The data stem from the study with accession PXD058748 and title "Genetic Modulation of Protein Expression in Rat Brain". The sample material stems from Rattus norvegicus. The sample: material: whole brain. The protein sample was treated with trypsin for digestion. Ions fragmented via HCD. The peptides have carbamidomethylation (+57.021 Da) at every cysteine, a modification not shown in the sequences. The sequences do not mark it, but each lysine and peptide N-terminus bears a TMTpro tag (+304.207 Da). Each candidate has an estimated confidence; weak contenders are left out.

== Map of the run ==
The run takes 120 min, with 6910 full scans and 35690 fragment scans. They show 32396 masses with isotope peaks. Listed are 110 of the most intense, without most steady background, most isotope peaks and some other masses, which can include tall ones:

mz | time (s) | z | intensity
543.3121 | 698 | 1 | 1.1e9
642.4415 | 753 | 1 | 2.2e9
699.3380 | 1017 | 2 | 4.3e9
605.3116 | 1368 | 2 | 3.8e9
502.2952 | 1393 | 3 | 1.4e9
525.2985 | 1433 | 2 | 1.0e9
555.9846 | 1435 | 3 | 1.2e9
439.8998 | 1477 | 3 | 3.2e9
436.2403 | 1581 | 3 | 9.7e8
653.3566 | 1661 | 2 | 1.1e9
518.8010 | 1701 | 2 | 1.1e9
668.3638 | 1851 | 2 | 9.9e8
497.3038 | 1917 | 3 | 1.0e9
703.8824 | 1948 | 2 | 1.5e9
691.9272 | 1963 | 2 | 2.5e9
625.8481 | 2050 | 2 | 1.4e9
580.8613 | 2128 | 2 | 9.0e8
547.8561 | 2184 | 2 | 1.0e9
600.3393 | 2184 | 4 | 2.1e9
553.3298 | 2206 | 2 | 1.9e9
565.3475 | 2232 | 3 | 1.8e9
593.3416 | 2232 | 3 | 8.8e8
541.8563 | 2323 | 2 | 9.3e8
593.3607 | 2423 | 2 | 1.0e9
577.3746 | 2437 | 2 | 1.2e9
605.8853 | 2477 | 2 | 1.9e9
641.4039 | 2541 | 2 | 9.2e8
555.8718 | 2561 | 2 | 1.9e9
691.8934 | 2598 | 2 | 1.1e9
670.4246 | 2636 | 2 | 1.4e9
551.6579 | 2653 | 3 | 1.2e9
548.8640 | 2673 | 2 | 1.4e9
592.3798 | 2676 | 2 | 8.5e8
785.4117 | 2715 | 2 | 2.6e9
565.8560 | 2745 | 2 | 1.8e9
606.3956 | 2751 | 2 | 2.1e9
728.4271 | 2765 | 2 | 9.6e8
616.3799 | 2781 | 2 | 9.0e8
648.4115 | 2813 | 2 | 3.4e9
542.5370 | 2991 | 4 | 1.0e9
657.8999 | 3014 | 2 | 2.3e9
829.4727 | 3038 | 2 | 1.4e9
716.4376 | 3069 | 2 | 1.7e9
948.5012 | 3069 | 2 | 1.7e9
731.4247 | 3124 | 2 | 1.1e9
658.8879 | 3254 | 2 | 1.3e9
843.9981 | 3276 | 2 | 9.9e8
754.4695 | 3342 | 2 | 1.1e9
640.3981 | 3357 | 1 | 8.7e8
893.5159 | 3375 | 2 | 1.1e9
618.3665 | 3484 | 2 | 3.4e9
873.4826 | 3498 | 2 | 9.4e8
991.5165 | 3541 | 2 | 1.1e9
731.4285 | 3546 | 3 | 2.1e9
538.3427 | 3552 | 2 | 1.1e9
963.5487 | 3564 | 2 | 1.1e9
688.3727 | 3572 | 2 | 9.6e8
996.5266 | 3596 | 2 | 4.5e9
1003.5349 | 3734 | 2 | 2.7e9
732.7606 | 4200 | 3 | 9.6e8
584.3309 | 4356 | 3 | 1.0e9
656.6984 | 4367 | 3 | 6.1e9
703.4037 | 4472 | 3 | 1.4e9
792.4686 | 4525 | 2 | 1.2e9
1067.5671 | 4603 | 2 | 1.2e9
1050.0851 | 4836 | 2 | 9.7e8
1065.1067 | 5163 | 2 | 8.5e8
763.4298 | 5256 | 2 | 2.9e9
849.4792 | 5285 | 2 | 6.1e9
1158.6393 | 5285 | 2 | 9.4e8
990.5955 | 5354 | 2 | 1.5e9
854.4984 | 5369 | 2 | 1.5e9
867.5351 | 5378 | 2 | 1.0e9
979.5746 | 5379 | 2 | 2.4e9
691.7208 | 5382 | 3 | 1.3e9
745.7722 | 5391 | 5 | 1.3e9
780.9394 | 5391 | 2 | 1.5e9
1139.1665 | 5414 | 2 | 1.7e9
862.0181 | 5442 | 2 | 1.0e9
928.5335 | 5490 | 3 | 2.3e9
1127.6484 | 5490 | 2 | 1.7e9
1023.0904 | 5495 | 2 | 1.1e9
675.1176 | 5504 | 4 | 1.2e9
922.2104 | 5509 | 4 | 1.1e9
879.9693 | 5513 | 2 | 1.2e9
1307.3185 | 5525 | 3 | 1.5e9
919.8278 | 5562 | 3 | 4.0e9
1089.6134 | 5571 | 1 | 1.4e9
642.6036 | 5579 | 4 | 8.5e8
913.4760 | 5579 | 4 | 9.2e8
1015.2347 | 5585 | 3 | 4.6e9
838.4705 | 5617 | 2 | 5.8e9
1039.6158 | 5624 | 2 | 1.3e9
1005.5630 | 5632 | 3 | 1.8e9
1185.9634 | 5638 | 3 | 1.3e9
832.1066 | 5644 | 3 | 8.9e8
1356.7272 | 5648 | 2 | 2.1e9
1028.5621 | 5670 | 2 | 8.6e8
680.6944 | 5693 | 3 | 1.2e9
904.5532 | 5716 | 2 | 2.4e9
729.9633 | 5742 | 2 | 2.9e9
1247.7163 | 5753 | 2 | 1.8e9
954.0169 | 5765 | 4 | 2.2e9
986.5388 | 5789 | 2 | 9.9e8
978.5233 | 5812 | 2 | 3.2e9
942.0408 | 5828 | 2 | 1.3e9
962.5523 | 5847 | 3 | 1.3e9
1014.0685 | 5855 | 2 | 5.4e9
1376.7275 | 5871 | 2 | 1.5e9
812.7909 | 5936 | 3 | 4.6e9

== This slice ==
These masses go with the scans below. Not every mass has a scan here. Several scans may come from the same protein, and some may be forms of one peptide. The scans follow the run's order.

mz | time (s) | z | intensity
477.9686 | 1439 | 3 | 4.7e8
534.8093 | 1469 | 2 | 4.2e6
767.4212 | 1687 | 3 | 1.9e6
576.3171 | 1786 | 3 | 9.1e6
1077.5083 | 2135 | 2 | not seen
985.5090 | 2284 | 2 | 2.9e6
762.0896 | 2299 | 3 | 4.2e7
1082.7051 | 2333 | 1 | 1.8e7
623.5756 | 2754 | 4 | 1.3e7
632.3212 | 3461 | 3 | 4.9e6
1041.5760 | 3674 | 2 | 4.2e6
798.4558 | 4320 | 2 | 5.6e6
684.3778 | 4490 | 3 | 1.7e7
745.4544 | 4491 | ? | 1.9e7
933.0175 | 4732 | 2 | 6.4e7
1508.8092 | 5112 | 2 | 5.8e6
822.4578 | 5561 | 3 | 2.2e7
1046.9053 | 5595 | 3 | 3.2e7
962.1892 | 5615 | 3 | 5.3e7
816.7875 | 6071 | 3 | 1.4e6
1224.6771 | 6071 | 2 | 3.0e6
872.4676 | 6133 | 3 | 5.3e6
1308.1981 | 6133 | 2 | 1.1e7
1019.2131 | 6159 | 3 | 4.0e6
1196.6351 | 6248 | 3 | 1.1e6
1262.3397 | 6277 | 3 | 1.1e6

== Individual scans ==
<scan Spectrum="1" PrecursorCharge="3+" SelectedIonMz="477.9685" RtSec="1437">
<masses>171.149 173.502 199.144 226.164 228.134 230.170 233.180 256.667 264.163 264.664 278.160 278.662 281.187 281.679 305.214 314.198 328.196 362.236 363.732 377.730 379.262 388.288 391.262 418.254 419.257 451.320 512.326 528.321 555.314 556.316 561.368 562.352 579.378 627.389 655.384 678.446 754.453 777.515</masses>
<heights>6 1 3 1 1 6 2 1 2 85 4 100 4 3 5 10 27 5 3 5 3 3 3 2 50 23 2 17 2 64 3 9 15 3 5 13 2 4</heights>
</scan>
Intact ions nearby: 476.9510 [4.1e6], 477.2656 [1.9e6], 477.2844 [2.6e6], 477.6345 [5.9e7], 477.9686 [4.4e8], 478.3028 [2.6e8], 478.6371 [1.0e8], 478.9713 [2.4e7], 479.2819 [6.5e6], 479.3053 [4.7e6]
Proposed sequence: GGHVVVQK (confidence 99%)
From: Vesicular glutamate transporter 1 (Slc17a7, Q62634)
Identified fragments: 451.32 -> y1 | 226.16 -> y1^2+ | 579.38 -> y2 | 678.45 -> y3 | 777.52 -> y4 | 362.24 -> b1 | 419.26 -> b2 | 556.32 -> b3 | 278.66 -> b3^2+ | 655.38 -> b4 | 328.20 -> b4^2+ | 754.45 -> b5 | 377.73 -> b5^2+ | 561.37 -> y2-H2O | 562.35 -> y2-NH3 | 281.68 -> y2-NH3^2+ | 418.25 -> b6-H2O^2+ | 391.26 -> a2 | 528.32 -> a3 | 627.39 -> a4 | 171.15 -> internal-VV-CO | 199.14 -> internal-VV | 228.13 -> internal-VQ | 305.21 -> intact tag

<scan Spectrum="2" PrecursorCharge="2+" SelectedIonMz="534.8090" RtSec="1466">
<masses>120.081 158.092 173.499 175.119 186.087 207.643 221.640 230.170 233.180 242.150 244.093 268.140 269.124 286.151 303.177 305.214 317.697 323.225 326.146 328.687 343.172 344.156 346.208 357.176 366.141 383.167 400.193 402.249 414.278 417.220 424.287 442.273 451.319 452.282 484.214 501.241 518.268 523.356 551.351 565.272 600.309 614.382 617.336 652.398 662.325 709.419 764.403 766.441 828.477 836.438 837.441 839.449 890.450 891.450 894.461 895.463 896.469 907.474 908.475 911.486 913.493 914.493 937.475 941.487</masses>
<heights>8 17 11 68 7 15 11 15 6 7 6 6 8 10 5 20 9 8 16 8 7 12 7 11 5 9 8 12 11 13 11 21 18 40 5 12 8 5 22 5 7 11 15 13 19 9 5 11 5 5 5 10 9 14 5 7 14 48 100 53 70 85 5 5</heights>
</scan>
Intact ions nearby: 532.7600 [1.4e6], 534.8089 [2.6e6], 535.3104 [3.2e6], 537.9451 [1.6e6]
Proposed sequence: FVTGGQR (confidence 99%)
From: WD repeat-containing protein 26 (Wdr26, A0A8L2Q1C0)
Identified fragments: 175.12 -> y1 | 303.18 -> y2 | 417.22 -> y4 | 518.27 -> y5 | 617.34 -> y6 | 452.28 -> b1 | 551.35 -> b2 | 652.40 -> b3 | 709.42 -> b4 | 766.44 -> b5 | 158.09 -> y1-NH3 | 286.15 -> y2-NH3 | 343.17 -> y3-NH3 | 400.19 -> y4-NH3 | 501.24 -> y5-NH3 | 600.31 -> y6-NH3 | 424.29 -> a1 | 523.36 -> a2 | 344.16 -> internal-TGGQ | 120.08 -> Imm-F | 305.21 -> intact tag

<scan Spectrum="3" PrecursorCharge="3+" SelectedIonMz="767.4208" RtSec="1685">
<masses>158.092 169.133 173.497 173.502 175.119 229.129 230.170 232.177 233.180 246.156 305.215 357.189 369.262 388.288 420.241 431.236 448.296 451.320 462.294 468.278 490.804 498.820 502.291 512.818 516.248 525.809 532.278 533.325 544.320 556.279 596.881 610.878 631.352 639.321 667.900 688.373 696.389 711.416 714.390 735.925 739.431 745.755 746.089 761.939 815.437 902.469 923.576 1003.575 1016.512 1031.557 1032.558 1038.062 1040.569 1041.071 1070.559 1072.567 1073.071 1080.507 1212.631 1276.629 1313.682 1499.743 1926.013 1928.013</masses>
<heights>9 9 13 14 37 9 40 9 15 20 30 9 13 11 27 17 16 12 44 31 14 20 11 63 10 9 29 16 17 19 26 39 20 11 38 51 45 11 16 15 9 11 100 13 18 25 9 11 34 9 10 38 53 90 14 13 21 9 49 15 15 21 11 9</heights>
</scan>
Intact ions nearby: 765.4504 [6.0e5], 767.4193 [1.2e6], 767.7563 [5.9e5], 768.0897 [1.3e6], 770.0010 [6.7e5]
Proposed sequence: KGETPVNSTM(+15.99)SIGQAR (confidence 99%)
From: Guanine nucleotide-binding protein subunit gamma (Gng3, A6HZV1)
Identified fragments: 175.12 -> y1 | 246.16 -> y2 | 431.24 -> y4 | 544.32 -> y5 | 631.35 -> y6 | 1080.51 -> y10 | 1276.63 -> y12 | 369.26 -> b1^2+ | 923.58 -> b3 | 462.29 -> b3^2+ | 512.82 -> b4^2+ | 610.88 -> b6^2+ | 667.90 -> b7^2+ | 711.42 -> b8^2+ | 761.94 -> b9^2+ | 158.09 -> y1-NH3 | 229.13 -> y2-NH3 | 357.19 -> y3-NH3 | 714.39 -> y7-CH4SO | 815.44 -> y8-CH4SO | 902.47 -> y9-CH4SO | 1016.51 -> y10-CH4SO | 1212.63 -> y12-CH4SO | 1313.68 -> y13-CH4SO | 1499.74 -> y15-CH4SO | 746.09 -> precursor-CH4SO^3+ | 305.22 -> intact tag

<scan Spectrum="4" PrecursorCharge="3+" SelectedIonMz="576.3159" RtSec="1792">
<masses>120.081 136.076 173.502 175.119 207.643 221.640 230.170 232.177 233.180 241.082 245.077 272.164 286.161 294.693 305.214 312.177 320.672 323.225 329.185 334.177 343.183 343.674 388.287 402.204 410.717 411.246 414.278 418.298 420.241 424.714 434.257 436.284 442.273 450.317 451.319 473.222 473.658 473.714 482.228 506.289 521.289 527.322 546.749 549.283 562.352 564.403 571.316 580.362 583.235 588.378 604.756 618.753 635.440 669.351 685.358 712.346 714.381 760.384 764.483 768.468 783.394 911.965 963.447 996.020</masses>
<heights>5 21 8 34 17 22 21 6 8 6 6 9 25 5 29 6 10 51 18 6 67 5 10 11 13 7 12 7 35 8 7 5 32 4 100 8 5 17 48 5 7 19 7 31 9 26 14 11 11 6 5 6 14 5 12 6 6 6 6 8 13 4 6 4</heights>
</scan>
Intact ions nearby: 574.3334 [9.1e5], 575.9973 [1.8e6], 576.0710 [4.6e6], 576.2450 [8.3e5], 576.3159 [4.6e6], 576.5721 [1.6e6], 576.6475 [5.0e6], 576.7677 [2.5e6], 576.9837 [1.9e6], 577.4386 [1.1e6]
Proposed sequence: HENYDEALK (confidence 90%)
From: Pre-mRNA-splicing factor SYF1 (Xab2, Q99PK0)
Identified fragments: 451.32 -> y1 | 564.40 -> y2 | 635.44 -> y3 | 764.48 -> y4 | 442.27 -> b1 | 221.64 -> b1^2+ | 571.32 -> b2 | 286.16 -> b2^2+ | 685.36 -> b3 | 343.18 -> b3^2+ | 424.71 -> b4^2+ | 963.45 -> b5 | 482.23 -> b5^2+ | 546.75 -> b6^2+ | 334.18 -> b3-H2O^2+ | 473.22 -> b5-H2O^2+ | 473.71 -> b5-NH3^2+ | 414.28 -> a1 | 245.08 -> internal-DE | 136.08 -> Imm-Y | 305.21 -> intact tag

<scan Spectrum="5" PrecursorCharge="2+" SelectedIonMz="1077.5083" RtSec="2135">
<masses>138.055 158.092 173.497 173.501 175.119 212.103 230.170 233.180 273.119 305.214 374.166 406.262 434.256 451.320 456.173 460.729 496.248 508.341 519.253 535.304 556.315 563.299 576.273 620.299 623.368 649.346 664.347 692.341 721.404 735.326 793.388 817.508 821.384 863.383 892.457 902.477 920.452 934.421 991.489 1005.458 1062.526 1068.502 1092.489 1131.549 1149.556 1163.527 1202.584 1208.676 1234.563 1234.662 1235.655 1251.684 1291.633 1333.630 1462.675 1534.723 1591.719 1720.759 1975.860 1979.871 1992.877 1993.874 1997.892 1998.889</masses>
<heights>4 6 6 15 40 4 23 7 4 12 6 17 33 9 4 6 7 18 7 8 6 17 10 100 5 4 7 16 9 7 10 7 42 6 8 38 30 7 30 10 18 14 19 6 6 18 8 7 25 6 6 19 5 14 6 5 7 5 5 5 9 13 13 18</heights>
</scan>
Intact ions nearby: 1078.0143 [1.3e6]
Proposed sequence: EEEEVAASAAQDTGATDR (confidence 99%)
From: SLIT and NTRK-like family, member 3 (Slitrk3, D4A062)
Identified fragments: 175.12 -> y1 | 519.25 -> y5 | 620.30 -> y6 | 735.33 -> y7 | 863.38 -> y8 | 934.42 -> y9 | 1005.46 -> y10 | 1092.49 -> y11 | 1163.53 -> y12 | 1234.56 -> y13 | 1333.63 -> y14 | 1462.68 -> y15 | 1591.72 -> y16 | 1720.76 -> y17 | 434.26 -> b1 | 563.30 -> b2 | 692.34 -> b3 | 821.38 -> b4 | 920.45 -> b5 | 991.49 -> b6 | 1062.53 -> b7 | 1149.56 -> b8 | 1291.63 -> b10 | 1534.72 -> b12 | 158.09 -> y1-NH3 | 273.12 -> y2-NH3 | 374.17 -> y3-NH3 | 1131.55 -> b8-H2O | 1202.58 -> b9-H2O | 406.26 -> a1 | 535.30 -> a2 | 664.35 -> a3 | 793.39 -> a4 | 892.46 -> a5 | 1068.50 -> precursor-H2O^2+ | 305.21 -> intact tag

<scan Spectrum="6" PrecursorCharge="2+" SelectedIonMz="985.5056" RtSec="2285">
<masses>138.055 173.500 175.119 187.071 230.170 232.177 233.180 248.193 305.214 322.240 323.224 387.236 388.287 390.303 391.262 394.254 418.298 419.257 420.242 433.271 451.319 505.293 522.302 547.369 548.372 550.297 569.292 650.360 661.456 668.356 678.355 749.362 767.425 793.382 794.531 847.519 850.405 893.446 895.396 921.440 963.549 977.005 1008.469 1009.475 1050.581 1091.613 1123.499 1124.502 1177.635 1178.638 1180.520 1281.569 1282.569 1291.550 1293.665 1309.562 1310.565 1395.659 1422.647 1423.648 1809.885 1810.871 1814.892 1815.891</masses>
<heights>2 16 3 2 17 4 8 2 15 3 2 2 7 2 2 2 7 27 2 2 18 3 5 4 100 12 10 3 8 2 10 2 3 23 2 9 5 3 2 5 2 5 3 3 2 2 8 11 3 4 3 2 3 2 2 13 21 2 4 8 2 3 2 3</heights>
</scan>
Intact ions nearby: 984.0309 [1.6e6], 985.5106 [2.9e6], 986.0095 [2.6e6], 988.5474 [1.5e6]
Proposed sequence: NMQDGASDGEIPK (confidence 99%)
From: Katanin p60 ATPase-containing subunit A-like 1 (Katnal1, Q5XIK7)
Identified fragments: 451.32 -> y1 | 548.37 -> y2 | 661.46 -> y3 | 847.52 -> y5 | 1177.64 -> y9 | 419.26 -> b1 | 550.30 -> b2 | 678.36 -> b3 | 793.38 -> b4 | 850.41 -> b5 | 921.44 -> b6 | 1008.47 -> b7 | 1123.50 -> b8 | 1180.52 -> b9 | 1309.56 -> b10 | 1422.65 -> b11 | 1291.55 -> b10-H2O | 391.26 -> a1 | 522.30 -> a2 | 650.36 -> a3 | 893.45 -> a6 | 1281.57 -> a10 | 187.07 -> internal-GE | 305.21 -> intact tag | 1009.48 -> b7 M+1 | 1124.50 -> b8 M+1 | 1178.64 -> y9 M+1 | 1282.57 -> a10 M+1

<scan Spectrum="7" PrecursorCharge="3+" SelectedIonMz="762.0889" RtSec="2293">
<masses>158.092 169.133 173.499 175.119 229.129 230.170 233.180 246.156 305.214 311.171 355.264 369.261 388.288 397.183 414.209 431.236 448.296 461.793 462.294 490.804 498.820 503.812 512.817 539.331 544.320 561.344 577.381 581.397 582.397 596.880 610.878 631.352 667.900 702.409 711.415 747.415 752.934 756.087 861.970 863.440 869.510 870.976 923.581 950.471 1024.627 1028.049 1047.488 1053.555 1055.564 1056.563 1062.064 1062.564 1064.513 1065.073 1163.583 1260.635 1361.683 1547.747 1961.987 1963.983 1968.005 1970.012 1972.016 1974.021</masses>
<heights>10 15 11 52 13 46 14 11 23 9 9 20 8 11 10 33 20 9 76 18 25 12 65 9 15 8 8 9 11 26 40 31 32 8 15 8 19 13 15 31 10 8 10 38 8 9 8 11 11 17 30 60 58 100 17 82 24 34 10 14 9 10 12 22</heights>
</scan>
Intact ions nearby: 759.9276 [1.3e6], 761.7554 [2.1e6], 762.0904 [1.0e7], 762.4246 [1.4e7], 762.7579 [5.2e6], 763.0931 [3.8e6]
Compared with scan 3, this peptide measures about 16.00 Da lighter. The peaks in common include scan 3's b6^2+, b7^2+, b8^2+, y1, y2, y4, y5 and y6. Shifted by that mass: that scan's y10 to 1064.51, y12 to 1260.64.
Proposed sequence: KGETPVNSTMSIGQAR (confidence 99%)
From: Guanine nucleotide-binding protein subunit gamma (Gng3, A6HZV1)
Identified fragments: 175.12 -> y1 | 246.16 -> y2 | 431.24 -> y4 | 544.32 -> y5 | 631.35 -> y6 | 863.44 -> y8 | 950.47 -> y9 | 1064.51 -> y10 | 1163.58 -> y11 | 1260.64 -> y12 | 1361.68 -> y13 | 1547.75 -> y15 | 369.26 -> b1^2+ | 923.58 -> b3 | 462.29 -> b3^2+ | 1024.63 -> b4 | 512.82 -> b4^2+ | 561.34 -> b5^2+ | 610.88 -> b6^2+ | 667.90 -> b7^2+ | 711.42 -> b8^2+ | 870.98 -> b11^2+ | 158.09 -> y1-NH3 | 229.13 -> y2-NH3 | 414.21 -> y4-NH3 | 1047.49 -> y10-NH3 | 503.81 -> b4-H2O^2+ | 702.41 -> b8-H2O^2+ | 752.93 -> b9-H2O^2+ | 861.97 -> b11-H2O^2+ | 756.09 -> precursor-H2O^3+ | 311.17 -> internal-PVN | 305.21 -> intact tag

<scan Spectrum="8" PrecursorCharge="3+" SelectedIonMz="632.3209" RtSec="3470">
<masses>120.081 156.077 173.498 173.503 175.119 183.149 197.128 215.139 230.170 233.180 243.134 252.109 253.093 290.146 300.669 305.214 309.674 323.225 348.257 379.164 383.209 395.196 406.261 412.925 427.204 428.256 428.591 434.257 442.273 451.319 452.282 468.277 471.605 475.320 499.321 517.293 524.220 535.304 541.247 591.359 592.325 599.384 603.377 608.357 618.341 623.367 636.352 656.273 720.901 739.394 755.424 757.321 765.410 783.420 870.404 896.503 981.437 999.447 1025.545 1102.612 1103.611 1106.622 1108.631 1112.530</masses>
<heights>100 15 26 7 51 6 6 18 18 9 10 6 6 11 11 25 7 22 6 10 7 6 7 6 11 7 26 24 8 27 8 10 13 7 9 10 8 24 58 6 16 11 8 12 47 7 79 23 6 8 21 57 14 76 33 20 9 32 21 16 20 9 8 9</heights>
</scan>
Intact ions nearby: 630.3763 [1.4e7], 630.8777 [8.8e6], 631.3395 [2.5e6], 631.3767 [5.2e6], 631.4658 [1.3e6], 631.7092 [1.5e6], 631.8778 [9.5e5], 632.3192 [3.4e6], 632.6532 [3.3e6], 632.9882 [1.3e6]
Proposed sequence: ETTFLEITDNHDR (confidence 99%)
From: Potassium channel tetramerization domain containing 4 (Kctd4, D3ZXL9)
Identified fragments: 175.12 -> y1 | 290.15 -> y2 | 427.20 -> y3 | 541.25 -> y4 | 656.27 -> y5 | 757.32 -> y6 | 379.16 -> y6^2+ | 870.40 -> y7 | 999.45 -> y8 | 1112.53 -> y9 | 434.26 -> b1 | 535.30 -> b2 | 636.35 -> b3 | 783.42 -> b4 | 896.50 -> b5 | 1025.55 -> b6 | 524.22 -> y4-NH3 | 981.44 -> y8-H2O | 517.29 -> b2-H2O | 618.34 -> b3-H2O | 765.41 -> b4-H2O | 406.26 -> a1 | 608.36 -> a3 | 755.42 -> a4 | 197.13 -> internal-IT-H2O | 215.14 -> internal-IT | 243.13 -> internal-LE | 252.11 -> internal-NH | 253.09 -> internal-HD | 120.08 -> Imm-F | 305.21 -> intact tag

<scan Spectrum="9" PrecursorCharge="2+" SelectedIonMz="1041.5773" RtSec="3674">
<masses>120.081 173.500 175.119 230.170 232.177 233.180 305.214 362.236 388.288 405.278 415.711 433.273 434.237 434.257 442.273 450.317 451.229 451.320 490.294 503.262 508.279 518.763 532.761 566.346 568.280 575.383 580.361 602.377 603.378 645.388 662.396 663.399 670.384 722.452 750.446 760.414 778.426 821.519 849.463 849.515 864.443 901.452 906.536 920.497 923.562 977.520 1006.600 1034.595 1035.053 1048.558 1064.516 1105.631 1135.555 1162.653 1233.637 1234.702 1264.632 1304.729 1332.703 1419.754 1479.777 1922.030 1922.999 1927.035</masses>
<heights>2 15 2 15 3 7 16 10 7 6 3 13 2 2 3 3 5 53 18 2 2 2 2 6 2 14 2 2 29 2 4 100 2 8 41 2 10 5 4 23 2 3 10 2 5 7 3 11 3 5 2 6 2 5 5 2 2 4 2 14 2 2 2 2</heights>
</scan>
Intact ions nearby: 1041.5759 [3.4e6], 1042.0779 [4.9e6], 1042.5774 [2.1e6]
Proposed sequence: GAGLFVGQAGAADPDK (confidence 99%)
From: Collagen alpha-1(XVIII) chain (Col18a1, A0A8I6GLR1)
Identified fragments: 451.32 -> y1 | 566.35 -> y2 | 663.40 -> y3 | 778.43 -> y4 | 849.46 -> y5 | 920.50 -> y6 | 977.52 -> y7 | 1048.56 -> y8 | 1233.64 -> y10 | 1332.70 -> y11 | 1479.78 -> y12 | 362.24 -> b1 | 433.27 -> b2 | 490.29 -> b3 | 603.38 -> b4 | 750.45 -> b5 | 849.52 -> b6 | 906.54 -> b7 | 1034.60 -> b8 | 1105.63 -> b9 | 1162.65 -> b10 | 1304.73 -> b12 | 1419.75 -> b13 | 645.39 -> y3-H2O | 760.41 -> y4-H2O | 405.28 -> a2 | 575.38 -> a4 | 722.45 -> a5 | 821.52 -> a6 | 1006.60 -> a8 | 120.08 -> Imm-F | 305.21 -> intact tag

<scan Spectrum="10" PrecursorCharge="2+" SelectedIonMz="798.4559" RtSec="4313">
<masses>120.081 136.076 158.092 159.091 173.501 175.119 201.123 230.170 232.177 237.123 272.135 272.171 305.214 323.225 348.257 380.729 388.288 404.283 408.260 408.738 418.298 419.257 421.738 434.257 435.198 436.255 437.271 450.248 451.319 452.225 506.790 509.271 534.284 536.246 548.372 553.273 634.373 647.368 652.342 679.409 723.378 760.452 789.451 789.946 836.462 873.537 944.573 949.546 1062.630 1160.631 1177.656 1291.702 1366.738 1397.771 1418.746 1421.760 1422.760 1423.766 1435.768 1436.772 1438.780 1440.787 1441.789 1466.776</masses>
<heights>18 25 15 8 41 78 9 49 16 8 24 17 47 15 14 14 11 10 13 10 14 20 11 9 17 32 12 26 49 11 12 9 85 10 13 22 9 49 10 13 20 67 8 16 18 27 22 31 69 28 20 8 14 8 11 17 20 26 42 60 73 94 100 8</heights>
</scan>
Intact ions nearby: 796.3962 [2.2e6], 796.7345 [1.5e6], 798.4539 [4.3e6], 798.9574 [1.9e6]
Proposed sequence: NDIIIAVTYNR (confidence 99%)
From: Methylcrotonoyl-CoA carboxylase subunit alpha, mitochondrial (Mccc1, Q5I0C3)
Identified fragments: 175.12 -> y1 | 452.23 -> y3 | 553.27 -> y4 | 652.34 -> y5 | 723.38 -> y6 | 836.46 -> y7 | 949.55 -> y8 | 1062.63 -> y9 | 1177.66 -> y10 | 419.26 -> b1 | 534.28 -> b2 | 647.37 -> b3 | 760.45 -> b4 | 873.54 -> b5 | 944.57 -> b6 | 158.09 -> y1-NH3 | 272.14 -> y2-NH3 | 435.20 -> y3-NH3 | 536.25 -> y4-NH3 | 1160.63 -> y10-NH3 | 789.45 -> precursor-H2O^2+ | 789.95 -> precursor-NH3^2+ | 201.12 -> internal-VT | 136.08 -> Imm-Y | 305.21 -> intact tag

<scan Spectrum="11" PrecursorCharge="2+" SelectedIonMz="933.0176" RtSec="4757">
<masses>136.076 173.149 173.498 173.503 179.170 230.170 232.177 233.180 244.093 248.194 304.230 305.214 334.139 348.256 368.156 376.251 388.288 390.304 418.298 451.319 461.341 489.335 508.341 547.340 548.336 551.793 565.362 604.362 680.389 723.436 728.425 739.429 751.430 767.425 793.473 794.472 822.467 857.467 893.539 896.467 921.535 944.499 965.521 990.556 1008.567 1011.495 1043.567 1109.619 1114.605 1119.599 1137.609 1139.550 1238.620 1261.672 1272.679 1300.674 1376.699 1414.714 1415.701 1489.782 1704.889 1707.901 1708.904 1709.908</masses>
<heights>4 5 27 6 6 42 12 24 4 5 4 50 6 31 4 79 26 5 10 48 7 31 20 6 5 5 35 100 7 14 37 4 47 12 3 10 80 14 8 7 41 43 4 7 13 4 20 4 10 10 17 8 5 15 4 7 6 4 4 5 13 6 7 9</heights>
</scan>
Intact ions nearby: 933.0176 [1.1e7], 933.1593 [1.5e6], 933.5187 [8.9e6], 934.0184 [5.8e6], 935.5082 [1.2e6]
Proposed sequence: ALDFAVSEYNK (confidence 99%)
From: Cystatin-C (Cst3, P14841)
Identified fragments: 451.32 -> y1 | 565.36 -> y2 | 728.43 -> y3 | 857.47 -> y4 | 944.50 -> y5 | 1043.57 -> y6 | 1114.61 -> y7 | 1261.67 -> y8 | 1376.70 -> y9 | 1489.78 -> y10 | 376.25 -> b1 | 489.34 -> b2 | 604.36 -> b3 | 751.43 -> b4 | 822.47 -> b5 | 921.54 -> b6 | 1008.57 -> b7 | 1137.61 -> b8 | 1300.67 -> b9 | 1414.71 -> b10 | 548.34 -> y2-NH3 | 990.56 -> b7-H2O | 1119.60 -> b8-H2O | 348.26 -> a1 | 461.34 -> a2 | 723.44 -> a4 | 794.47 -> a5 | 893.54 -> a6 | 1109.62 -> a8 | 1272.68 -> a9 | 334.14 -> internal-DFA | 136.08 -> Imm-Y | 305.21 -> intact tag

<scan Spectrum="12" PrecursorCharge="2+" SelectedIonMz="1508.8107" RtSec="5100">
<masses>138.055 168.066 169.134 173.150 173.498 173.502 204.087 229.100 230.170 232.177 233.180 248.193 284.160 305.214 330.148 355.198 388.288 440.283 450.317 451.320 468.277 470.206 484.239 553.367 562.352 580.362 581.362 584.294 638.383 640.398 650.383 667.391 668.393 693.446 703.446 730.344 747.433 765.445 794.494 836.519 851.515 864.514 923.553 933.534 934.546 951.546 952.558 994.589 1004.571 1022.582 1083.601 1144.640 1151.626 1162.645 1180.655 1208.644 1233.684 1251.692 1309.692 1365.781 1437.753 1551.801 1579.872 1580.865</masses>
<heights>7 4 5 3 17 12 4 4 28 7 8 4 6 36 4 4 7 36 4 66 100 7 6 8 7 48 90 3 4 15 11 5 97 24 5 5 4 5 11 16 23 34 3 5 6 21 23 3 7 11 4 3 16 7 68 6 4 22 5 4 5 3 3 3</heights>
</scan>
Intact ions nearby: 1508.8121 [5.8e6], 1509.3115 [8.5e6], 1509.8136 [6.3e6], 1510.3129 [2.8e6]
Proposed sequence: YLSPVSAEGTQGGTIAPMTGTIEK (confidence 99%)
From: Methylcrotonoyl-CoA carboxylase subunit alpha, mitochondrial (Mccc1, Q5I0C3)
Identified fragments: 451.32 -> y1 | 580.36 -> y2 | 693.45 -> y3 | 794.49 -> y4 | 851.52 -> y5 | 952.56 -> y6 | 1083.60 -> y7 | 1180.66 -> y8 | 1251.69 -> y9 | 1579.87 -> y13 | 468.28 -> b1 | 581.36 -> b2 | 668.39 -> b3 | 765.45 -> b4 | 864.51 -> b5 | 951.55 -> b6 | 1022.58 -> b7 | 1151.63 -> b8 | 1208.64 -> b9 | 1309.69 -> b10 | 1437.75 -> b11 | 1551.80 -> b13 | 562.35 -> y2-H2O | 934.55 -> y6-H2O | 1162.65 -> y8-H2O | 1233.68 -> y9-H2O | 650.38 -> b3-H2O | 747.43 -> b4-H2O | 933.53 -> b6-H2O | 1004.57 -> b7-H2O | 440.28 -> a1 | 553.37 -> a2 | 640.40 -> a3 | 836.52 -> a5 | 923.55 -> a6 | 994.59 -> a7 | 229.10 -> internal-PM | 284.16 -> internal-SPV | 330.15 -> internal-PMT | 355.20 -> internal-PVSA | 484.24 -> internal-PVSAE | 305.21 -> intact tag | 1580.87 -> y13 M+1

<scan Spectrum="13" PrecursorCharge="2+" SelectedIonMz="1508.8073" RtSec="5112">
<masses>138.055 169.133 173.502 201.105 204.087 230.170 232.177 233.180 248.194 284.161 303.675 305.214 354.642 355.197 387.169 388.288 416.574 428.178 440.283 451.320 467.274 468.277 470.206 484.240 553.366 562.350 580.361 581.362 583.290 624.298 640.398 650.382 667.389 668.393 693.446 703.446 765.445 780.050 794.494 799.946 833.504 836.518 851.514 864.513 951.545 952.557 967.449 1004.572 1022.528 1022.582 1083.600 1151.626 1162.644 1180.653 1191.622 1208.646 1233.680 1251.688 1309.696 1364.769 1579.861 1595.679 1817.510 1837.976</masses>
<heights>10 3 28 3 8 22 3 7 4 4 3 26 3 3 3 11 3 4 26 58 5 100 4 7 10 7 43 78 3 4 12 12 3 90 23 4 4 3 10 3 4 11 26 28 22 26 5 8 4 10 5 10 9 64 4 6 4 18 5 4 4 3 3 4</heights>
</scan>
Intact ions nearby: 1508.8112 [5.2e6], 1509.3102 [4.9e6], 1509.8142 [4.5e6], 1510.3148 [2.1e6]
The same precursor as scan 12 and at about the same time. Shared peaks include scan 12's y3, y4, y5, y6, y7, y8, y9 and y13.
Proposed sequence: YLSPVSAEGTQGGTIAPMTGTIEK (confidence 99%)
From: Methylcrotonoyl-CoA carboxylase subunit alpha, mitochondrial (Mccc1, Q5I0C3)
Identified fragments: 451.32 -> y1 | 580.36 -> y2 | 693.45 -> y3 | 794.49 -> y4 | 851.51 -> y5 | 952.56 -> y6 | 1083.60 -> y7 | 1180.65 -> y8 | 1251.69 -> y9 | 1364.77 -> y10 | 1579.86 -> y13 | 468.28 -> b1 | 581.36 -> b2 | 668.39 -> b3 | 765.45 -> b4 | 864.51 -> b5 | 951.55 -> b6 | 1022.58 -> b7 | 1151.63 -> b8 | 1208.65 -> b9 | 1309.70 -> b10 | 562.35 -> y2-H2O | 833.50 -> y5-H2O | 1162.64 -> y8-H2O | 1233.68 -> y9-H2O | 650.38 -> b3-H2O | 1004.57 -> b7-H2O | 440.28 -> a1 | 553.37 -> a2 | 640.40 -> a3 | 836.52 -> a5 | 284.16 -> internal-SPV | 355.20 -> internal-PVSA | 387.17 -> internal-PMTG | 484.24 -> internal-PVSAE | 305.21 -> intact tag

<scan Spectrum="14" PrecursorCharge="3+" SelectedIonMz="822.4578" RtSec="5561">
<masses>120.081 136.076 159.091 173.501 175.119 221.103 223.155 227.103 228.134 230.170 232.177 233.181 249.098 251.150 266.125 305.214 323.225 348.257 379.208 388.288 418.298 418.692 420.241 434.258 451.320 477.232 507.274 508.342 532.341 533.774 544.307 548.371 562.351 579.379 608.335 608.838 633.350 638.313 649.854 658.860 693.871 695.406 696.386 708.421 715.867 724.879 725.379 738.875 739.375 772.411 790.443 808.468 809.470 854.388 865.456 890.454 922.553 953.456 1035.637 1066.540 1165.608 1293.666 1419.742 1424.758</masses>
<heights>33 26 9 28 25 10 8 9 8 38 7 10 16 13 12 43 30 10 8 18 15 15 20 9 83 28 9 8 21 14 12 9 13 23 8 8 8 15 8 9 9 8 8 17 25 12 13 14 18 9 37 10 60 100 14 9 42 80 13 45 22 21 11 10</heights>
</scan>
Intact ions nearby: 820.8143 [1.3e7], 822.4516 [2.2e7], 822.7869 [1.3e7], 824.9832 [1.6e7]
Proposed sequence: DSMTDVIVQHLITEQK (confidence 99%)
From: Intraflagellar transport protein 122 homolog (Ift122, A0ABK0LHF1)
Identified fragments: 451.32 -> y1 | 579.38 -> y2 | 708.42 -> y3 | 809.47 -> y4 | 922.55 -> y5 | 1035.64 -> y6 | 420.24 -> b1 | 507.27 -> b2 | 638.31 -> b3 | 854.39 -> b5 | 953.46 -> b6 | 1066.54 -> b7 | 1165.61 -> b8 | 1293.67 -> b9 | 715.87 -> b10^2+ | 772.41 -> b11^2+ | 562.35 -> y2-NH3 | 223.16 -> internal-HL-CO | 228.13 -> internal-VQ | 251.15 -> internal-HL | 266.13 -> internal-QH | 379.21 -> internal-QHL | 305.21 -> intact tag

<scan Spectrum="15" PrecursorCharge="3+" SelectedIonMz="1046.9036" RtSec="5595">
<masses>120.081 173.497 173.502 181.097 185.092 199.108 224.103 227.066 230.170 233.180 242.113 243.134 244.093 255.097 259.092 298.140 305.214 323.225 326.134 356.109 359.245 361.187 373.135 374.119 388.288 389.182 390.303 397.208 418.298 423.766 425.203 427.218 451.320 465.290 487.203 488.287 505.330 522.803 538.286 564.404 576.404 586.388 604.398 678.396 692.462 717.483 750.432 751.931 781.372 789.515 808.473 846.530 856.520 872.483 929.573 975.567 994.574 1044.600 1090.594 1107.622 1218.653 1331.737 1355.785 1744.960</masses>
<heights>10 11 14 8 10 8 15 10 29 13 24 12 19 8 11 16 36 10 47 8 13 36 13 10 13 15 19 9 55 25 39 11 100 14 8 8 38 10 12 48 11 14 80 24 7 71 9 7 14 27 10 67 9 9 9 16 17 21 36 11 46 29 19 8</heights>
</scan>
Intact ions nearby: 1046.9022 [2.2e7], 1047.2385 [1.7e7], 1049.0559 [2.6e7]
Proposed sequence: LSVLEEDQLPSGFPTIDM(+15.99)GPQLK (confidence 99%)
From: Receptor-type tyrosine-protein phosphatase F (Ptprf, Q64604)
Identified fragments: 451.32 -> y1 | 564.40 -> y2 | 692.46 -> y3 | 789.52 -> y4 | 418.30 -> b1 | 505.33 -> b2 | 604.40 -> b3 | 717.48 -> b4 | 846.53 -> b5 | 975.57 -> b6 | 1090.59 -> b7 | 1218.65 -> b8 | 1331.74 -> b9 | 929.57 -> y6-CH4SO | 1044.60 -> y7-CH4SO | 1355.79 -> y10-CH4SO | 586.39 -> b3-H2O | 390.30 -> a1 | 576.40 -> a3 | 181.10 -> internal-PT-H2O | 185.09 -> internal-PS | 199.11 -> internal-PT | 224.10 -> internal-PSG-H2O | 242.11 -> internal-PSG | 243.13 -> internal-LE | 244.09 -> internal-DQ | 259.09 -> internal-EE | 356.11 -> internal-EED-H2O | 373.14 -> internal-EDQ | 374.12 -> internal-EED | 389.18 -> internal-PSGF | 427.22 -> internal-PTID | 487.20 -> internal-LEED | 120.08 -> Imm-F | 305.21 -> intact tag

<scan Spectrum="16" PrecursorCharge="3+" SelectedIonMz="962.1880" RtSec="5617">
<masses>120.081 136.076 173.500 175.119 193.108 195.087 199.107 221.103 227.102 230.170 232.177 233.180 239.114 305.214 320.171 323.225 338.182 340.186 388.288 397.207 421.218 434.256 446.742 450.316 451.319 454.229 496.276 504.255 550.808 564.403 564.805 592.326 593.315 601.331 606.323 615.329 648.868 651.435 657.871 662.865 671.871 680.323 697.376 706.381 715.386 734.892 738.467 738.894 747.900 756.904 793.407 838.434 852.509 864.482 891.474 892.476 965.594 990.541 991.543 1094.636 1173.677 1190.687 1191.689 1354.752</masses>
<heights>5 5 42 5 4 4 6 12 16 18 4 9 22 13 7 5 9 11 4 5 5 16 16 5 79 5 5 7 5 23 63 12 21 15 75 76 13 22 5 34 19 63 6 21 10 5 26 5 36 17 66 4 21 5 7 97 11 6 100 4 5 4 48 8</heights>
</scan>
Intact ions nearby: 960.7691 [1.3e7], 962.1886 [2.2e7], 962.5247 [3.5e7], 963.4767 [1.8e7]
Proposed sequence: EMDIVVHTLSTYPELNSSIK (confidence 99%)
From: Similar to Vacuolar protein sorting 26 homolog (VPS26 protein homolog), isoform CRA_a (Vps26b, M0R4K2)
Identified fragments: 451.32 -> y1 | 564.40 -> y2 | 651.44 -> y3 | 738.47 -> y4 | 852.51 -> y5 | 965.59 -> y6 | 1094.64 -> y7 | 1191.69 -> y8 | 1354.75 -> y9 | 434.26 -> b1 | 680.32 -> b3 | 793.41 -> b4 | 892.48 -> b5 | 991.54 -> b6 | 564.81 -> b7^2+ | 615.33 -> b8^2+ | 671.87 -> b9^2+ | 715.39 -> b10^2+ | 1173.68 -> y8-H2O | 606.32 -> b8-H2O^2+ | 662.87 -> b9-H2O^2+ | 706.38 -> b10-H2O^2+ | 756.90 -> b11-H2O^2+ | 838.43 -> b12-H2O^2+ | 864.48 -> a5 | 199.11 -> internal-PE-CO | 221.10 -> internal-HT-H2O | 227.10 -> internal-PE | 239.11 -> internal-HT | 320.17 -> internal-VHT-H2O | 338.18 -> internal-VHT | 340.19 -> internal-PEL | 454.23 -> internal-PELN | 136.08 -> Imm-Y | 305.21 -> intact tag

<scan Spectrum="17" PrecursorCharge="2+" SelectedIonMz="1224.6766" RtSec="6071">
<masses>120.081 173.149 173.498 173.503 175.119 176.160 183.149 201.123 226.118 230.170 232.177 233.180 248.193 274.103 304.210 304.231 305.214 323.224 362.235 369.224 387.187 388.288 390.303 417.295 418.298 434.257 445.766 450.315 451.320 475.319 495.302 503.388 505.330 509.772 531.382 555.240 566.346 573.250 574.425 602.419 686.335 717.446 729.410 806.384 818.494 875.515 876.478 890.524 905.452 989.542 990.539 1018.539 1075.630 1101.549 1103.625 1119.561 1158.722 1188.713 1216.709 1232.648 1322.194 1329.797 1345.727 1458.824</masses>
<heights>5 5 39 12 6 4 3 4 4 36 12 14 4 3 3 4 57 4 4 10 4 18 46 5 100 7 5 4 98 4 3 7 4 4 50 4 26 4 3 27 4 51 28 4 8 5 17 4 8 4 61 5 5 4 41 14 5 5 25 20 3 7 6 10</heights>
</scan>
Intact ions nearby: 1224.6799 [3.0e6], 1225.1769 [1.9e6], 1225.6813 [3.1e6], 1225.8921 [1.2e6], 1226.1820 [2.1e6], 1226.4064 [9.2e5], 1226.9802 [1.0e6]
Proposed sequence: LLADTGDLILENFYDK (confidence 99%)
From: Calmegin (Clgn, D3ZFS2)
Identified fragments: 451.32 -> y1 | 566.35 -> y2 | 729.41 -> y3 | 876.48 -> y4 | 1119.56 -> y6 | 1232.65 -> y7 | 1345.73 -> y8 | 418.30 -> b1 | 531.38 -> b2 | 602.42 -> b3 | 717.45 -> b4 | 818.49 -> b5 | 875.52 -> b6 | 990.54 -> b7 | 1103.63 -> b8 | 1216.71 -> b9 | 1329.80 -> b10 | 1458.82 -> b11 | 1101.55 -> y6-H2O | 390.30 -> a1 | 503.39 -> a2 | 574.43 -> a3 | 1075.63 -> a8 | 1188.71 -> a9 | 274.10 -> internal-DTG | 387.19 -> internal-TGDL | 120.08 -> Imm-F | 305.21 -> intact tag

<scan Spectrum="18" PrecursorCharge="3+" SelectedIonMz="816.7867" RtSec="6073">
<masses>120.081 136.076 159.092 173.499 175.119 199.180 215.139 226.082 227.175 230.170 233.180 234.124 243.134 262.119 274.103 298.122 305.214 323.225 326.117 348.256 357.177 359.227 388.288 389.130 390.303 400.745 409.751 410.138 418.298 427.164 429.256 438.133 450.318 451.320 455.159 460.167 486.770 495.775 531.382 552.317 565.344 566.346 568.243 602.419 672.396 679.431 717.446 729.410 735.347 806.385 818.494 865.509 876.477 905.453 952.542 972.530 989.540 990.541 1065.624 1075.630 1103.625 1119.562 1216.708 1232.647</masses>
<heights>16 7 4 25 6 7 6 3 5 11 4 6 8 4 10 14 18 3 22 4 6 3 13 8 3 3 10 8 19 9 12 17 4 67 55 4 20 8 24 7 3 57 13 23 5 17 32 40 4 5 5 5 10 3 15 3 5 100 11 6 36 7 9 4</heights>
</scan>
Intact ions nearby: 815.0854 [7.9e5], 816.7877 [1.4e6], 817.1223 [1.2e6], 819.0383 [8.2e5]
The same neutral mass as scan 17, in a different charge state and at about the same time. Shared peaks include that scan's b8, b9, y1, y2, y3, y4, y6 and y7.
Proposed sequence: LLADTGDLILENFYDK (confidence 99%)
From: Calmegin (Clgn, D3ZFS2)
Identified fragments: 451.32 -> y1 | 566.35 -> y2 | 729.41 -> y3 | 876.48 -> y4 | 1119.56 -> y6 | 1232.65 -> y7 | 418.30 -> b1 | 531.38 -> b2 | 602.42 -> b3 | 717.45 -> b4 | 818.49 -> b5 | 990.54 -> b7 | 1103.63 -> b8 | 1216.71 -> b9 | 972.53 -> b7-H2O | 390.30 -> a1 | 1075.63 -> a8 | 199.18 -> internal-LI-CO | 215.14 -> internal-LE-CO | 227.18 -> internal-LI | 234.12 -> internal-NF-CO | 243.13 -> internal-LE | 262.12 -> internal-NF | 274.10 -> internal-DTG | 357.18 -> internal-LEN | 389.13 -> internal-DTGD | 120.08 -> Imm-F | 136.08 -> Imm-Y | 305.21 -> intact tag

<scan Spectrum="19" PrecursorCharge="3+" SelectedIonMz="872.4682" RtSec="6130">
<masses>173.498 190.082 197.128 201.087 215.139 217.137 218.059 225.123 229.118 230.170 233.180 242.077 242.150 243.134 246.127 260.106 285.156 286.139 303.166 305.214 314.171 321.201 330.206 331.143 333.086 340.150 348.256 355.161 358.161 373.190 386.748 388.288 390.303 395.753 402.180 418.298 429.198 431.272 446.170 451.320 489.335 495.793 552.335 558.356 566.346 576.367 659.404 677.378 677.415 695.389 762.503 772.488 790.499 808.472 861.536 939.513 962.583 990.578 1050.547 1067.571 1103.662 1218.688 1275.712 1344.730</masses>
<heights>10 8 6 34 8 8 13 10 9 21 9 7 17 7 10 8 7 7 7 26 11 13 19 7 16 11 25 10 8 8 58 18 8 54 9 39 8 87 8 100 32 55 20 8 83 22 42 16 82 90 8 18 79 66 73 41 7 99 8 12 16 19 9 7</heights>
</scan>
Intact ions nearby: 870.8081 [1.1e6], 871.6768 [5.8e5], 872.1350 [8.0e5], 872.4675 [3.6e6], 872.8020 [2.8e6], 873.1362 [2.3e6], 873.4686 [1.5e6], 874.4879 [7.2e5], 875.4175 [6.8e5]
Proposed sequence: LASTLAELDGCLQMLEDK (confidence 99%)
From: glutathione transferase (Gstt3, A0A8I6GKZ0)
Identified fragments: 451.32 -> y1 | 566.35 -> y2 | 695.39 -> y3 | 808.47 -> y4 | 939.51 -> y5 | 1067.57 -> y6 | 418.30 -> b1 | 489.34 -> b2 | 576.37 -> b3 | 677.42 -> b4 | 790.50 -> b5 | 861.54 -> b6 | 990.58 -> b7 | 1103.66 -> b8 | 1218.69 -> b9 | 1275.71 -> b10 | 677.38 -> y3-H2O | 1050.55 -> y6-NH3 | 558.36 -> b3-H2O | 659.40 -> b4-H2O | 772.49 -> b5-H2O | 390.30 -> a1 | 762.50 -> a5 | 962.58 -> a7 | 197.13 -> internal-TL-H2O | 201.09 -> internal-AE | 215.14 -> internal-TL | 218.06 -> internal-GC | 225.12 -> internal-EL-H2O | 229.12 -> internal-LD | 242.15 -> internal-LQ | 243.13 -> internal-EL | 260.11 -> internal-QM | 286.14 -> internal-LDG | 314.17 -> internal-LAE | 331.14 -> internal-GCL | 333.09 -> internal-DGC | 340.15 -> internal-ELD-H2O | 358.16 -> internal-ELD | 373.19 -> internal-LQM | 402.18 -> internal-CLQ | 429.20 -> internal-AELD | 446.17 -> internal-LDGC | 305.21 -> intact tag

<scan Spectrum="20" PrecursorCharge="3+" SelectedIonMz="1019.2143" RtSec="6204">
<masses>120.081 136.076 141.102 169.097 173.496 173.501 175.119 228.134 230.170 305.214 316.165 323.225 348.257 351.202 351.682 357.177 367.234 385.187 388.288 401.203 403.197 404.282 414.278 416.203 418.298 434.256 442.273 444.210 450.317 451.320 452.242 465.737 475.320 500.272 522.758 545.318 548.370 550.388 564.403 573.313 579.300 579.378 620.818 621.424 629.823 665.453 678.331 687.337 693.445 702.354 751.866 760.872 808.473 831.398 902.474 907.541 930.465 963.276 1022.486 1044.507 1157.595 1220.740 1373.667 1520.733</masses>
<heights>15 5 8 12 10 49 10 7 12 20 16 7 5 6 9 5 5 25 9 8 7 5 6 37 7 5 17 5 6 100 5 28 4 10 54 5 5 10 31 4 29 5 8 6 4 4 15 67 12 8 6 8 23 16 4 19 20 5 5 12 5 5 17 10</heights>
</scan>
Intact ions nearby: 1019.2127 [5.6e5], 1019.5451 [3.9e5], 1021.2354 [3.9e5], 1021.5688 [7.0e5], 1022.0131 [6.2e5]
Proposed sequence: HMEEVNLTDFPAFSIIVDELK (confidence 99%)
From: RCG25289 (Epm2aip1, A6I3J2)
Identified fragments: 451.32 -> y1 | 564.40 -> y2 | 693.45 -> y3 | 808.47 -> y4 | 907.54 -> y5 | 1220.74 -> y8 | 442.27 -> b1 | 573.31 -> b2 | 702.35 -> b3 | 351.68 -> b3^2+ | 831.40 -> b4 | 416.20 -> b4^2+ | 930.47 -> b5 | 465.74 -> b5^2+ | 1044.51 -> b6 | 522.76 -> b6^2+ | 1157.60 -> b7 | 579.30 -> b7^2+ | 629.82 -> b8^2+ | 1373.67 -> b9 | 687.34 -> b9^2+ | 1520.73 -> b10 | 760.87 -> b10^2+ | 620.82 -> b8-H2O^2+ | 678.33 -> b9-H2O^2+ | 751.87 -> b10-H2O^2+ | 414.28 -> a1 | 545.32 -> a2 | 902.47 -> a5 | 141.10 -> internal-PA-CO | 169.10 -> internal-PA | 228.13 -> internal-NL | 316.17 -> internal-FPA | 403.20 -> internal-PAFS | 444.21 -> internal-NLTD | 120.08 -> Imm-F | 305.21 -> intact tag

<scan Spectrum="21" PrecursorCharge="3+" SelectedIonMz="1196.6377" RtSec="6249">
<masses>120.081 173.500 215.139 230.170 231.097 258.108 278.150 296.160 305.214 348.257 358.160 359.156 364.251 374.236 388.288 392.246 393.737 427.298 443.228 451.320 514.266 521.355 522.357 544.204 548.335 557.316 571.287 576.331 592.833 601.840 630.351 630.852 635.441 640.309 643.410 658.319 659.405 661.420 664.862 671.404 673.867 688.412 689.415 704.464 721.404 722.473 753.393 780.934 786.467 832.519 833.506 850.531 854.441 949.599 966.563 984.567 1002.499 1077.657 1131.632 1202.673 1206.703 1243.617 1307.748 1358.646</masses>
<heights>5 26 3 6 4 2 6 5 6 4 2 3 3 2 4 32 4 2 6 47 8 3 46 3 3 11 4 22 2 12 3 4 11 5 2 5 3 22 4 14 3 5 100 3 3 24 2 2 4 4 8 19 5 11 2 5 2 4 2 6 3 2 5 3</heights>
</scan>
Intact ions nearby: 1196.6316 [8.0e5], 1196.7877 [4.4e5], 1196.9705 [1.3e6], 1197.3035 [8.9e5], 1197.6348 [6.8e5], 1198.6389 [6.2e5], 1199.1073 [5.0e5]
Proposed sequence: SPSLPPTFAGSLTELEDSFTEQVQSLAK (confidence 99%)
From: IQ motif and SEC7 domain-containing protein 3 (Iqsec3, Q76M68)
Identified fragments: 451.32 -> y1 | 522.36 -> y2 | 635.44 -> y3 | 722.47 -> y4 | 850.53 -> y5 | 949.60 -> y6 | 1077.66 -> y7 | 1206.70 -> y8 | 1307.75 -> y9 | 392.25 -> b1 | 576.33 -> b3 | 689.42 -> b4 | 786.47 -> b5 | 984.57 -> b7 | 1131.63 -> b8 | 1202.67 -> b9 | 704.46 -> y4-H2O | 832.52 -> y5-H2O | 833.51 -> y5-NH3 | 671.40 -> b4-H2O | 966.56 -> b7-H2O | 364.25 -> a1 | 548.34 -> a3 | 661.42 -> a4 | 215.14 -> internal-LT | 231.10 -> internal-TE | 258.11 -> internal-EQ | 278.15 -> internal-PPT-H2O | 296.16 -> internal-PPT | 358.16 -> internal-LED | 359.16 -> internal-TEQ | 443.23 -> internal-PPTF | 514.27 -> internal-PPTFA | 571.29 -> internal-PPTFAG | 120.08 -> Imm-F | 305.21 -> intact tag

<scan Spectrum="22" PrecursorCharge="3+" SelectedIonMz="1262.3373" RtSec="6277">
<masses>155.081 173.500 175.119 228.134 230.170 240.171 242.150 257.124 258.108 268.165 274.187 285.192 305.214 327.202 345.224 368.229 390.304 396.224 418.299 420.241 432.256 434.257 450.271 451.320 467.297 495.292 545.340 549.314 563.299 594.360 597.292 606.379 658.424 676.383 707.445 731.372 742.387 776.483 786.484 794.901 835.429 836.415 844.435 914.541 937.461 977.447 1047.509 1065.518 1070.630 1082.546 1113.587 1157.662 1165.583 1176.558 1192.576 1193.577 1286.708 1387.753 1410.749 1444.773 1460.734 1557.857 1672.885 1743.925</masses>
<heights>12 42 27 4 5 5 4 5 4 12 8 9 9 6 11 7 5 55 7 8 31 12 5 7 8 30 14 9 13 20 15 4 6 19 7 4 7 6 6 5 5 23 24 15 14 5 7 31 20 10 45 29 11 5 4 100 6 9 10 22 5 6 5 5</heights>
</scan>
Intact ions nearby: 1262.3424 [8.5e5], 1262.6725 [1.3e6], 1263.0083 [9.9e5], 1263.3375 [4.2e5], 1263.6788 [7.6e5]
Proposed sequence: EELCTQQPGLQVVLAAADLGTESGVQQLLSAVR (confidence 99%)
From: Sepiapterin reductase (Spr, P18297)
Identified fragments: 175.12 -> y1 | 274.19 -> y2 | 345.22 -> y3 | 432.26 -> y4 | 545.34 -> y5 | 658.42 -> y6 | 786.48 -> y7 | 914.54 -> y8 | 1070.63 -> y10 | 1157.66 -> y11 | 1286.71 -> y12 | 1387.75 -> y13 | 1444.77 -> y14 | 1557.86 -> y15 | 1672.89 -> y16 | 1743.93 -> y17 | 434.26 -> b1 | 563.30 -> b2 | 676.38 -> b3 | 836.42 -> b4 | 937.46 -> b5 | 1065.52 -> b6 | 1193.58 -> b7 | 1460.73 -> b10 | 1047.51 -> b6-H2O | 1176.56 -> b7-NH3 | 1165.58 -> a7 | 155.08 -> internal-PG | 228.13 -> internal-QV | 242.15 -> internal-LQ | 257.12 -> internal-QQ | 258.11 -> internal-AAD | 268.17 -> internal-PGL | 327.20 -> internal-QVV | 396.22 -> internal-QPGL | 495.29 -> internal-PGLQV | 594.36 -> internal-PGLQVV | 305.21 -> intact tag

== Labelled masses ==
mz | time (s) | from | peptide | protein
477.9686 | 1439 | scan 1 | GGHVVVQK | Slc17a7
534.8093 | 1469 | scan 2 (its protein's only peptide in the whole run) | FVTGGQR | Wdr26 (rests on one peptide)
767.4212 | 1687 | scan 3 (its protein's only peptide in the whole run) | KGETPVNSTM(+15.99)SIGQAR | Gng3 (rests on one peptide)
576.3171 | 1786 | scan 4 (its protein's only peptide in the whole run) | HENYDEALK | Xab2 (rests on one peptide)
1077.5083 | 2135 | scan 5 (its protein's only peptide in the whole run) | EEEEVAASAAQDTGATDR | Slitrk3 (rests on one peptide)
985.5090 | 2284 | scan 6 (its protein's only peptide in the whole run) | NMQDGASDGEIPK | Katnal1 (rests on one peptide)
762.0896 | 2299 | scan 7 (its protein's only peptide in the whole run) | KGETPVNSTMSIGQAR | Gng3 (rests on one peptide)
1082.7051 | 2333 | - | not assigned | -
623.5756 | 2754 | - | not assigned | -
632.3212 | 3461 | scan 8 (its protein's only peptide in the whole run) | ETTFLEITDNHDR | Kctd4 (rests on one peptide)
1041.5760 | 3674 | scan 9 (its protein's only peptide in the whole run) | GAGLFVGQAGAADPDK | Col18a1 (rests on one peptide)
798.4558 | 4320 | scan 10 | NDIIIAVTYNR | Mccc1
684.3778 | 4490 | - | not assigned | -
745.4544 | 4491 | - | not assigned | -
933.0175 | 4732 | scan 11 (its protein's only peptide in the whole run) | ALDFAVSEYNK | Cst3 (rests on one peptide)
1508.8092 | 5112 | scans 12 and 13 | YLSPVSAEGTQGGTIAPMTGTIEK | Mccc1
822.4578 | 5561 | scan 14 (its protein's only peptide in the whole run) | DSMTDVIVQHLITEQK | Ift122 (rests on one peptide)
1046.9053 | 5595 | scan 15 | LSVLEEDQLPSGFPTIDM(+15.99)GPQLK | Ptprf
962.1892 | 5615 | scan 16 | EMDIVVHTLSTYPELNSSIK | Vps26b
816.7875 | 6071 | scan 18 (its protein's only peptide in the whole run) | LLADTGDLILENFYDK | Clgn (rests on one peptide)
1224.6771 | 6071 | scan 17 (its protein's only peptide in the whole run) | LLADTGDLILENFYDK | Clgn (rests on one peptide)
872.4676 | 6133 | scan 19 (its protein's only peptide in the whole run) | LASTLAELDGCLQMLEDK | Gstt3 (rests on one peptide)
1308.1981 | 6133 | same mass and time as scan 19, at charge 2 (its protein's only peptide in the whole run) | LASTLAELDGCLQMLEDK | Gstt3 (rests on one peptide)
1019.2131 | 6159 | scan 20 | HMEEVNLTDFPAFSIIVDELK | Epm2aip1
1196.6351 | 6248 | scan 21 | SPSLPPTFAGSLTELEDSFTEQVQSLAK | Iqsec3
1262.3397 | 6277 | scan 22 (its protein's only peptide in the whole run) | EELCTQQPGLQVVLAAADLGTESGVQQLLSAVR | Spr (rests on one peptide)

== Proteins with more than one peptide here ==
- Scans 10, 12 and 13: 2 peptides of Methylcrotonoyl-CoA carboxylase subunit alpha, mitochondrial (Mccc1, Q5I0C3). These scans cover residues 556-566 and 632-655 of its 715 residues.